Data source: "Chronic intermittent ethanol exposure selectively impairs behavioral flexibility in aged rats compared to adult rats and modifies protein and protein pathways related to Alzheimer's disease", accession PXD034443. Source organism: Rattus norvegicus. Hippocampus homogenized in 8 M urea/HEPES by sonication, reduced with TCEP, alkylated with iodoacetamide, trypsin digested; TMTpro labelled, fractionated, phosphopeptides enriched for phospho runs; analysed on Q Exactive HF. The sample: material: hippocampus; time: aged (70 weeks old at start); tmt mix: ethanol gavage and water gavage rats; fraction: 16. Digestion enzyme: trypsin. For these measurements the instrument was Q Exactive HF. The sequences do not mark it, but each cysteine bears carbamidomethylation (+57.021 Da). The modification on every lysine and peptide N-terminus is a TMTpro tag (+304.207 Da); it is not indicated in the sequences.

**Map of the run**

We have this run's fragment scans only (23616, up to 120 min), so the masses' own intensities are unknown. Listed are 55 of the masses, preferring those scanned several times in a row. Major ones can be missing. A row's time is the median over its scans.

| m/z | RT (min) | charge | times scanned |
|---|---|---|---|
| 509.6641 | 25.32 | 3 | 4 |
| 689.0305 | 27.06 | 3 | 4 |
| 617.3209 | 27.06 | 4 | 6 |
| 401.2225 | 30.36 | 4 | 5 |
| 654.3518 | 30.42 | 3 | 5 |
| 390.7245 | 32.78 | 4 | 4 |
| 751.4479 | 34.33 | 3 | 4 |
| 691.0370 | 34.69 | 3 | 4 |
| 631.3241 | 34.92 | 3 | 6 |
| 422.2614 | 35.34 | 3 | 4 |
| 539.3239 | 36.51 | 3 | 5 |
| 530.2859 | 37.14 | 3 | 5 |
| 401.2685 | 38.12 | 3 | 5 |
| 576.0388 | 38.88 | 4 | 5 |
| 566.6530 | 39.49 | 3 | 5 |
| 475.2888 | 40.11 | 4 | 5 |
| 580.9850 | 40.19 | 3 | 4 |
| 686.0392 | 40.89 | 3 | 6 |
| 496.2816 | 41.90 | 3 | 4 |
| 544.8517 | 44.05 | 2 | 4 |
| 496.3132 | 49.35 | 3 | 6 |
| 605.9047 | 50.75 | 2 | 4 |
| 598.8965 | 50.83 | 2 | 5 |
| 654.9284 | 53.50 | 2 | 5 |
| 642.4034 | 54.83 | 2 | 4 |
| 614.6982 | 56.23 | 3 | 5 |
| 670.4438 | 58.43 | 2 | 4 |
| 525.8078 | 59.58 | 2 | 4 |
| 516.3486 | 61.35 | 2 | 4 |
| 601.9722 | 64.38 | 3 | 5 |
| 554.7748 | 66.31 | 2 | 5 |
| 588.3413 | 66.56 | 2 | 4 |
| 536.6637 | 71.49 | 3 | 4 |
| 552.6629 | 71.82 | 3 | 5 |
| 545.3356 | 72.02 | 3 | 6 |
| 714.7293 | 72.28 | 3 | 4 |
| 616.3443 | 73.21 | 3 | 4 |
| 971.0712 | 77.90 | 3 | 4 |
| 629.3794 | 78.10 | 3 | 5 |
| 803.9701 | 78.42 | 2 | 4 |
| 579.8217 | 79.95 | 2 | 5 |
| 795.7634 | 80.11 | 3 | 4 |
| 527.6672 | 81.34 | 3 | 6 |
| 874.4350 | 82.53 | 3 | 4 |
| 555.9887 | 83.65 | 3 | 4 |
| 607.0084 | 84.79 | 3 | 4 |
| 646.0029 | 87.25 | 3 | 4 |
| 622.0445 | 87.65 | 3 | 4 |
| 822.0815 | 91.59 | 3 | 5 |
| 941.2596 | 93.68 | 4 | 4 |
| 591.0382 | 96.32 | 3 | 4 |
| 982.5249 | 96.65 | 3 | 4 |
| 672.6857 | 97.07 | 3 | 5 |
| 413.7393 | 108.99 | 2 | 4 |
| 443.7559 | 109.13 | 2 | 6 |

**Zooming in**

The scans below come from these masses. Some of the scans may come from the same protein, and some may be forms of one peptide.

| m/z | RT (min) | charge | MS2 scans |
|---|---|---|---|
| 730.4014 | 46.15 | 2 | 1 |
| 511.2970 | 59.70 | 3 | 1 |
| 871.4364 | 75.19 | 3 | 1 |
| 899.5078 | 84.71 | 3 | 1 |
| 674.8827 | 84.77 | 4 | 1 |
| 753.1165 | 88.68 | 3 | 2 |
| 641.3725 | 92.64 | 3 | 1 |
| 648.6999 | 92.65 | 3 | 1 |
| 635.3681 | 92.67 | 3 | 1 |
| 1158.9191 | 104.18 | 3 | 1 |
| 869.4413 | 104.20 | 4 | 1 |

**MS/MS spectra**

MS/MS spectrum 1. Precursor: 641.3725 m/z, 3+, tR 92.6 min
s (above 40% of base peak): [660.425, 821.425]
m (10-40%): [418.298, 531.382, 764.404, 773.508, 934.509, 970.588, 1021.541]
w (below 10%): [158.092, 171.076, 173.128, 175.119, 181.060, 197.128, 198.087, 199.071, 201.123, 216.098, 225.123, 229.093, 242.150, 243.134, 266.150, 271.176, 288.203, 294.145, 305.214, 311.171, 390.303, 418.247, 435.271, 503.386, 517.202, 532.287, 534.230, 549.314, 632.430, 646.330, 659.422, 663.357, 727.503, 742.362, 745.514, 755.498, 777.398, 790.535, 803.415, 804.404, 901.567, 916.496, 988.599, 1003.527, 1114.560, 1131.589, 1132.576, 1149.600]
Possible sequences:
#1 LLELQSIGTNNFLR | 99%
Fragment matches: b3 at 660.425 | y7 at 821.425 | b4 at 773.508 | y9 at 1021.541 | b2 at 531.382 | b1 at 418.298 | b6-H2O at 970.588 | y8 at 934.509 | y6 at 764.404 | y1 at 175.119 | b6 at 988.599 | y5 at 663.357 | b5 at 901.567 | y7-H2O at 803.415 | internal QS-H2O at 198.087 | a3 at 632.430 | y9-H2O at 1003.527 | y7-NH3 at 804.404 | internal SI-CO at 173.128 | y10 at 1149.600 | y10-NH3 at 1132.576 | internal LQ at 242.150 | a1 at 390.303 | a4 at 745.514 | y4 at 549.314 | y8-H2O at 916.496 | y10-H2O at 1131.589 | y2 at 288.203 | y3 at 435.271 | whole tag at 305.214 | internal QS at 216.098 | y4-NH3 at 532.287 | b4-H2O at 755.498 | y5-NH3 at 646.330 | internal LE-H2O at 225.123 | y1-NH3 at 158.092 | a2 at 503.386 | y3-NH3 at 418.247 | internal NN at 229.093 | y2-NH3 at 271.176 | internal LE at 243.134 | internal SI at 201.123

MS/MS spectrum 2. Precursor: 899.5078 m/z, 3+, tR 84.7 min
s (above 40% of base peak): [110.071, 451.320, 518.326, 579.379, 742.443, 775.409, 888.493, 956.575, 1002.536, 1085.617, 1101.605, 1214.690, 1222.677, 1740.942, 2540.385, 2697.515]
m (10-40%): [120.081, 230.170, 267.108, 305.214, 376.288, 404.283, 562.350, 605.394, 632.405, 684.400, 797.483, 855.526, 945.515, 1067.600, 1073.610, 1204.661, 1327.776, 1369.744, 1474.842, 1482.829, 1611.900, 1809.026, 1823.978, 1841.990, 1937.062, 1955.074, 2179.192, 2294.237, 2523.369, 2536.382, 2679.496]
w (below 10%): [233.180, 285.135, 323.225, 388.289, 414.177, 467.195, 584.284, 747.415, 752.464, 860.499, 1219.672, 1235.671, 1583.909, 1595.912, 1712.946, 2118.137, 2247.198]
Possible sequences:
#1 VNPCIGGVILFHETLYQK | 99%
Fragment matches: b8 at 1101.605 | b7 at 1002.536 | y3 at 742.443 | y7 at 1222.677 | b2 at 518.326 | y5 at 956.575 | b9 at 1214.690 | Imm-H at 110.071 | y1 at 451.320 | b5 at 888.493 | y6 at 1085.617 | b4 at 775.409 | b13 at 1740.942 | y2 at 579.379 | b6 at 945.515 | b1 at 404.283 | b14 at 1841.990 | y4 at 855.526 | b10 at 1327.776 | y8 at 1369.744 | b14-H2O at 1823.978 | b11 at 1474.842 | y16 at 2179.192 | b12 at 1611.900 | a8 at 1073.610 | whole tag at 305.214 | internal HE at 267.108 | a1 at 376.288 | b15-H2O at 1937.062 | b15 at 1955.074 | y6-H2O at 1067.600 | y9 at 1482.829 | Imm-F at 120.081 | y13 at 1809.026 | y2-NH3 at 562.350 | y7-H2O at 1204.661 | internal FH at 285.135 | b16 at 2118.137 | a5 at 860.499 | a12 at 1583.909 | internal FHE at 414.177 | a13 at 1712.946 | a4 at 747.415 | y10 at 1595.912 | internal PCIGGV at 584.284

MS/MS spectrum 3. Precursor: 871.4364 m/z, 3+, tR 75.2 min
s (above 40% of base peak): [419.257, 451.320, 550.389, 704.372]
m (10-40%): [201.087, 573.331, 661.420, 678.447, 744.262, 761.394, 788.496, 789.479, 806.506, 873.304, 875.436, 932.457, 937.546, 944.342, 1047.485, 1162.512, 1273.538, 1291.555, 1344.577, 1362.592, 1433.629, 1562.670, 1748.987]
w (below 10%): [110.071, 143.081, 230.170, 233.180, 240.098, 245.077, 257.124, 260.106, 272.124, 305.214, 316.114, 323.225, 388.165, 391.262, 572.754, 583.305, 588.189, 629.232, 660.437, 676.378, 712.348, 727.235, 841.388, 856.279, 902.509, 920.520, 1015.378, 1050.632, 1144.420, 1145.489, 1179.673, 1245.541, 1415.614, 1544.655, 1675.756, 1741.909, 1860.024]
Possible sequences:
#1 NPGMGNGDDEAAELMQQVK | 99%
Fragment matches: b1 at 419.257 | y1 at 451.320 | y2 at 550.389 | b4 at 704.372 | b10 at 1291.555 | y3 at 678.447 | b11 at 1362.592 | y4 at 806.506 | y5 at 937.546 | b10-H2O at 1273.538 | b6 at 875.436 | y4-NH3 at 789.479 | b9 at 1162.512 | b3 at 573.331 | b8 at 1047.485 | b11-H2O at 1344.577 | b5 at 761.394 | b12 at 1433.629 | b13 at 1562.670 | y3-NH3 at 661.420 | b7 at 932.457 | y4-H2O at 788.496 | internal EA at 201.087 | y6 at 1050.632 | internal MQ at 260.106 | whole tag at 305.214 | internal QQ at 257.124 | b13-H2O at 1544.655 | a4 at 676.378 | internal DE at 245.077 | b9-NH3 at 1145.489 | y3-H2O at 660.437 | b12-H2O at 1415.614 | internal EAA at 272.124 | internal DEA at 316.114 | y7 at 1179.673 | y5-NH3 at 920.520 | b14 at 1675.756 | internal AA at 143.081 | a1 at 391.262 | internal MQQ at 388.165

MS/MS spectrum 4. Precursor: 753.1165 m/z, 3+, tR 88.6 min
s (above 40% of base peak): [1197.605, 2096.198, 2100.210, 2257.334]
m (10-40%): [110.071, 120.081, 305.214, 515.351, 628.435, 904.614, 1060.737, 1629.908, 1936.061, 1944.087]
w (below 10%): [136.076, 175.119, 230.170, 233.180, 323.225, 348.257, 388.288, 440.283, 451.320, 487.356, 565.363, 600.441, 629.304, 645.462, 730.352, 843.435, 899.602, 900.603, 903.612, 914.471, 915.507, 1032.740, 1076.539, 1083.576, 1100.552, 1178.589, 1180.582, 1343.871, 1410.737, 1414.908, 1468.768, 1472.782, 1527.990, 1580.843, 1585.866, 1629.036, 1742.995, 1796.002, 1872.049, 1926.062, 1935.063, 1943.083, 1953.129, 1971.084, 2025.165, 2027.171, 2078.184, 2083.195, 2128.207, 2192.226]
Possible sequences:
#1 PLLKPWALTFSYGR | 99%
Fragment matches: prec at 2257.334 | y10 at 1197.605 | b4 at 1060.737 | y11 at 1629.908 | whole tag at 305.214 | Imm-F at 120.081 | b3 at 628.435 | b2 at 515.351 | y12 at 1742.995 | y7 at 843.435 | b7 at 1414.908 | y6 at 730.352 | y1 at 175.119 | y8 at 914.471 | y9 at 1100.552 | Imm-Y at 136.076 | b8 at 1527.990 | b6 at 1343.871 | a4 at 1032.740 | a2 at 487.356 | y5 at 629.304 | y10-NH3 at 1180.582 | b9 at 1629.036 | a3 at 600.441

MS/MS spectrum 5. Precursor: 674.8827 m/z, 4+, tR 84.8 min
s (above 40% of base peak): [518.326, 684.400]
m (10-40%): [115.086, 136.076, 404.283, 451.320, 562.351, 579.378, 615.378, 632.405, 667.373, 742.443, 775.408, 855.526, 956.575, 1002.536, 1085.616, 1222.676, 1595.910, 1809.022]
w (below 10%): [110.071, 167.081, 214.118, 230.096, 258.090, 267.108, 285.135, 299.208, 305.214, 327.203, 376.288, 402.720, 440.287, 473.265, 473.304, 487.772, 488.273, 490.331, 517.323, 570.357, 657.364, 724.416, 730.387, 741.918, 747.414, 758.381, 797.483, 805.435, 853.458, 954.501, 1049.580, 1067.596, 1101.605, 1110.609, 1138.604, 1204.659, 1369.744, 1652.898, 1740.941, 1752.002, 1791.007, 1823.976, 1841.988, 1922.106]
The same neutral mass as scan 2, at another charge and at about the same time. Shared peaks include that scan's y3, y4, y5, y6, y7, y8, y10 and y13.
Possible sequences:
#1 VNPCIGGVILFHETLYQK | 99%
Fragment matches: b2 at 518.326 | b4 at 775.408 | y7 at 1222.676 | y13 at 1809.022 | y1 at 451.320 | y3 at 742.443 | y2 at 579.378 | b1 at 404.283 | b3 at 615.378 | y5 at 956.575 | y6 at 1085.616 | Imm-Y at 136.076 | y2-NH3 at 562.351 | b7 at 1002.536 | y4 at 855.526 | y10 at 1595.910 | internal IGGV at 327.203 | Imm-H at 110.071 | y8 at 1369.744 | y6-H2O at 1067.596 | y14 at 1922.106 | b14-H2O at 1823.976 | a4 at 747.414 | b14 at 1841.988 | y12 at 1752.002 | b13 at 1740.941 | internal PC-CO at 230.096 | whole tag at 305.214 | internal PC at 258.090 | b8 at 1101.605 | internal HE at 267.108 | internal GGV at 214.118 | y7-H2O at 1204.659 | internal FH at 285.135 | b4-NH3 at 758.381 | y13-H2O at 1791.007 | a1 at 376.288 | a2 at 490.331 | y17-NH3++ at 1138.604 | y9++ at 741.918

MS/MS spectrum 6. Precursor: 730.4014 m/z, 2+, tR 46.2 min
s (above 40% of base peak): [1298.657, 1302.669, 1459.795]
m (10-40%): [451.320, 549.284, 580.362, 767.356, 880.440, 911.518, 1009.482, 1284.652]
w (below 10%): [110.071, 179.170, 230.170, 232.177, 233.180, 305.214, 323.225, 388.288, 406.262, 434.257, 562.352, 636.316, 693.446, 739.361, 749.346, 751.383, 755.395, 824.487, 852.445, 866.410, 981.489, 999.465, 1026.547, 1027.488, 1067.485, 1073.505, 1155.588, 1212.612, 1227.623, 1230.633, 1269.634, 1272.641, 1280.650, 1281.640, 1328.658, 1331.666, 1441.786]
Possible sequences:
#1 EDSMIEK | 99%
Fragment matches: prec at 1459.795 | b4 at 767.356 | b5 at 880.440 | b6 at 1009.482 | b2 at 549.284 | y1 at 451.320 | y5 at 911.518 | y2 at 580.362 | y3 at 693.446 | b3 at 636.316 | b1 at 434.257 | whole tag at 305.214 | a4 at 739.361 | y6 at 1026.547 | y4 at 824.487 | a5 at 852.445 | b4-H2O at 749.346 | a1 at 406.262 | a6 at 981.489 | y2-H2O at 562.352

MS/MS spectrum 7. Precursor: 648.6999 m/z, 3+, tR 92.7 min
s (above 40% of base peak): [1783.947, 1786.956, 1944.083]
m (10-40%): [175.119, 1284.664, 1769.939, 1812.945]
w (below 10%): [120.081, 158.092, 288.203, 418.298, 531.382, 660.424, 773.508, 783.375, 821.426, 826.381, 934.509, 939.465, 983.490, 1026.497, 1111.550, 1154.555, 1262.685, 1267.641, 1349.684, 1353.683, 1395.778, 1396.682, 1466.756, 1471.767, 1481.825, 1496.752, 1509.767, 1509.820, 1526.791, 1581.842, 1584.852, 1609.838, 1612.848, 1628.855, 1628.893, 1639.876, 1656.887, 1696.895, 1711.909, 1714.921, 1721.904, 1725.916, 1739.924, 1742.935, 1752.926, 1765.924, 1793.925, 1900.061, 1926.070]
Possible sequences: unknown

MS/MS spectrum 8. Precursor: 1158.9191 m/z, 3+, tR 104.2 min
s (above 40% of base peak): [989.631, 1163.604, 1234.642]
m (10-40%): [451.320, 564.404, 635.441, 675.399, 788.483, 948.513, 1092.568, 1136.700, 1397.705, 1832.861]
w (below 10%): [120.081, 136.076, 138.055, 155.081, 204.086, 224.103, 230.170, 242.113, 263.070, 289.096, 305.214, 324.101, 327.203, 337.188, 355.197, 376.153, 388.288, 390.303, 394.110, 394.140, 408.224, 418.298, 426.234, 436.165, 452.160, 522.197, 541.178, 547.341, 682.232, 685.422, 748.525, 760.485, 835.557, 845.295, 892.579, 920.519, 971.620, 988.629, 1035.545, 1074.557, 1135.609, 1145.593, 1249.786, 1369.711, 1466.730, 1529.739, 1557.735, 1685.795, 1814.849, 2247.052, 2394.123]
Possible sequences:
#1 IEQLCSGAAYCQFMDM[Oxidation]LFPGSIALK | 60%
#2 IEQLCSGAAYCQFM[Oxidation]DMLFPGSIALK | 35%
Fragment matches, assuming the first: y7 at 989.631 | b9 at 1234.642 | b8 at 1163.604 | b10 at 1397.705 | y3 at 635.441 | y1 at 451.320 | b4 at 788.483 | y8 at 1136.700 | b13 at 1832.861 | y2 at 564.404 | b5 at 948.513 | b7 at 1092.568 | b3 at 675.399 | b6 at 1035.545 | b7-H2O at 1074.557 | b1 at 418.298 | b11 at 1557.735 | y4 at 748.525 | internal CQ at 289.096 | y6 at 892.579 | b12 at 1685.795 | b2 at 547.341 | y5 at 835.557 | internal DM[Oxidation] at 263.070 | internal MDM[Oxidation] at 394.110 | y7-H2O at 971.620 | Imm-Y at 136.076 | internal CQF at 436.165 | internal PGSIA at 426.234 | a10 at 1369.711 | internal PGS at 242.113 | y9 at 1249.786 | internal YCQ at 452.160 | a8 at 1135.609 | whole tag at 305.214 | Imm-F at 120.081 | internal FMD at 394.140 | internal DM[Oxidation]L at 376.153 | a5 at 920.519 | internal FMDM[Oxidation] at 541.178 | internal YC at 324.101 | internal PG at 155.081 | internal PGS-H2O at 224.103 | a4 at 760.485 | b13-H2O at 1814.849 | a1 at 390.303 | a11 at 1529.739 | b8-H2O at 1145.593 | internal PGSI at 355.197

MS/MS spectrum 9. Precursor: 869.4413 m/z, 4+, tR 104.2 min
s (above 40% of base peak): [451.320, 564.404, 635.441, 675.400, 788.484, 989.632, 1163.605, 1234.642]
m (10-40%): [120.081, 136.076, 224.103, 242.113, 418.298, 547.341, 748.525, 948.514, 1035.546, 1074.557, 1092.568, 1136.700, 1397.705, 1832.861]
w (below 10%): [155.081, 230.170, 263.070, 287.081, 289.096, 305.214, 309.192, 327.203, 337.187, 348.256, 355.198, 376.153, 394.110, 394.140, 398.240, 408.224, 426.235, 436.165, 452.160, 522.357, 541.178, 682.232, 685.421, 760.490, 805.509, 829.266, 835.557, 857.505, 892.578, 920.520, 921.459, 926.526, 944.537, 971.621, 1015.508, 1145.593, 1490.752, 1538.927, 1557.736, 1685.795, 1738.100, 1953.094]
Possible sequences:
#1 IEQLCSGAAYCQFMDM[Oxidation]LFPGSIALK | 55%
#2 IEQLCSGAAYCQFM[Oxidation]DMLFPGSIALK | 45%
Fragment matches, assuming the first: y7 at 989.632 | b4 at 788.484 | y1 at 451.320 | y3 at 635.441 | b3 at 675.400 | y2 at 564.404 | b9 at 1234.642 | b8 at 1163.605 | b5 at 948.514 | b7-H2O at 1074.557 | b10 at 1397.705 | Imm-F at 120.081 | b13 at 1832.861 | b7 at 1092.568 | b2 at 547.341 | b1 at 418.298 | y8 at 1136.700 | Imm-Y at 136.076 | internal PGS at 242.113 | internal PGS-H2O at 224.103 | b6 at 1035.546 | y4 at 748.525 | internal CQ at 289.096 | internal PG at 155.081 | y6 at 892.578 | y7-H2O at 971.621 | internal PGSIA at 426.235 | b11 at 1557.736 | internal MDM[Oxidation] at 394.110 | y5 at 835.557 | internal DM[Oxidation] at 263.070 | internal CQF at 436.165 | b12 at 1685.795 | internal PGSI at 355.198 | whole tag at 305.214 | internal YCQ at 452.160 | internal FMDM[Oxidation] at 541.178 | a4 at 760.490 | internal DM[Oxidation]L at 376.153 | internal FMD at 394.140 | a5 at 920.520 | b8-H2O at 1145.593

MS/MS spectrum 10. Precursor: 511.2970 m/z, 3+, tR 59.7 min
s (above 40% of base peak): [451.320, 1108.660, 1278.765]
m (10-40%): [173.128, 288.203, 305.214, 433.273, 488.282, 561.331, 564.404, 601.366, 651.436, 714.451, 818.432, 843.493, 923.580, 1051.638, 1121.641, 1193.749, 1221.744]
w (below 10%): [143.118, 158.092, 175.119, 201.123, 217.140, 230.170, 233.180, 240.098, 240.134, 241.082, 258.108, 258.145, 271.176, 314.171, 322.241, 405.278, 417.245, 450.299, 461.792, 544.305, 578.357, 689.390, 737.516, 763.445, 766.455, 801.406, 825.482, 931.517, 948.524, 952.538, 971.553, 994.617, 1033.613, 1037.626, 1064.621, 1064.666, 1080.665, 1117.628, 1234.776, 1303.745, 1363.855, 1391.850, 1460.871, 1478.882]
Possible sequences:
#1 QQQELIAELR | 99%
Fragment matches: b1 at 433.273 | y5 at 601.366 | y6 at 714.451 | y4 at 488.282 | b2 at 561.331 | b4 at 818.432 | y7 at 843.493 | y2 at 288.203 | whole tag at 305.214 | b3 at 689.390 | y1 at 175.119 | b2-NH3 at 544.305 | y3 at 417.245 | y2-NH3 at 271.176 | a1 at 405.278 | y7-H2O at 825.482 | b5 at 931.517 | b4-NH3 at 801.406 | y1-NH3 at 158.092 | y8 at 971.553 | internal IAE at 314.171

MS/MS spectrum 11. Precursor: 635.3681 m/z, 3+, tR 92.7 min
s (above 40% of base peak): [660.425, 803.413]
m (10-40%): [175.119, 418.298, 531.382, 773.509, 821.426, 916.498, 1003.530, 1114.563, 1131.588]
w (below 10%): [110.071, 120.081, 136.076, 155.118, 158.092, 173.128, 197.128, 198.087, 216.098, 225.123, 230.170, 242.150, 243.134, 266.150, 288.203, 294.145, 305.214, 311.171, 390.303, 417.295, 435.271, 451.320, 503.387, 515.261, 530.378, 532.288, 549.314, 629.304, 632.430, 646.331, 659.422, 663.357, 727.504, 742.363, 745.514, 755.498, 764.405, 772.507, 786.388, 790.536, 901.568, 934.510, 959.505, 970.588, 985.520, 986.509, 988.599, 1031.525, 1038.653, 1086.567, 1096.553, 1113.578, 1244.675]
Relative to scan 1, the neutral mass is about 18.01 Da lighter. Shared peaks include that scan's b4, b5, b6, y1, y2, y3, y4 and y5. Moved by the same mass: that scan's y7 to 803.413, y8 to 916.498, y9 to 1003.530, y10 to 1131.588.
Possible sequences:
#1 LLELQSIGT[Dehydrated]NNFLR | 55%
#2 LLELQS[Dehydrated]IGTNNFLR | 15%
Fragment matches, assuming the first: b3 at 660.425 | y7 at 803.413 | b2 at 531.382 | y9 at 1003.530 | b1 at 418.298 | b4 at 773.509 | y8 at 916.498 | y10 at 1131.588 | y10-NH3 at 1114.563 | y1 at 175.119 | b6-H2O at 970.588 | a3 at 632.430 | y7-NH3 at 786.388 | internal T[Dehydrated]N at 198.087 | b5 at 901.568 | a1 at 390.303 | Imm-F at 120.081 | y10-H2O at 1113.578 | whole tag at 305.214 | a4 at 745.514 | y4 at 549.314 | y5 at 663.357 | b6 at 988.599 | y9-H2O at 985.520 | internal LQ at 242.150 | y3 at 435.271 | y9-NH3 at 986.509 | y5-NH3 at 646.331 | y2 at 288.203 | b4-H2O at 755.498 | a2 at 503.387 | y11 at 1244.675 | y4-NH3 at 532.288 | internal LE-H2O at 225.123 | internal LE at 243.134 | internal QS at 216.098 | y1-NH3 at 158.092

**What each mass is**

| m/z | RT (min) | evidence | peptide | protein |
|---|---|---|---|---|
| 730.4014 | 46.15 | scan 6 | EDSMIEK | Letm1 |
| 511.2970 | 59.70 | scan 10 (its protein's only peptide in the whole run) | QQQELIAELR | Fmnl2 (rests on one peptide) |
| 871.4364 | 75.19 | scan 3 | NPGMGNGDDEAAELMQQVK | Mapre1 |
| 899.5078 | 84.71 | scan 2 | VNPCIGGVILFHETLYQK | Aldoa |
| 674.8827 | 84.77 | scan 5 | VNPCIGGVILFHETLYQK | Aldoa |
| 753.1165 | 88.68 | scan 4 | PLLKPWALTFSYGR | Aldoa |
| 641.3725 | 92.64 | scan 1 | LLELQSIGTNNFLR | Letm1 |
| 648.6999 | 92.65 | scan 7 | unassigned | - |
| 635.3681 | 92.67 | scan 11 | LLELQSIGT[Dehydrated]NNFLR (uncertain) | Letm1, if the peptide is right |
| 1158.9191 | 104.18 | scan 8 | IEQLCSGAAYCQFMDM[Oxidation]LFPGSIALK (site uncertain) | Mapre1 |
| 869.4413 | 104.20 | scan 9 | IEQLCSGAAYCQFMDM[Oxidation]LFPGSIALK (site uncertain) | Mapre1 |

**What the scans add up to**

- Scans 1 and 6: 2 peptides of Mitochondrial proton/calcium exchanger protein (Letm1, Q5XIN6). These scans cover residues 115-121 and 331-344 of its 739 residues. Scan 11 may belong here too.
- Scans 2, 4 and 5: 2 peptides of Fructose-bisphosphate aldolase A (Aldoa, P05065). These scans cover residues 70-87 and 291-304 of its 364 residues.
- Scans 3, 8 and 9: 2 peptides of Microtubule-associated protein RP/EB family member 1 (Mapre1, Q66HR2). These scans cover residues 35-59 and 183-201 of its 268 residues.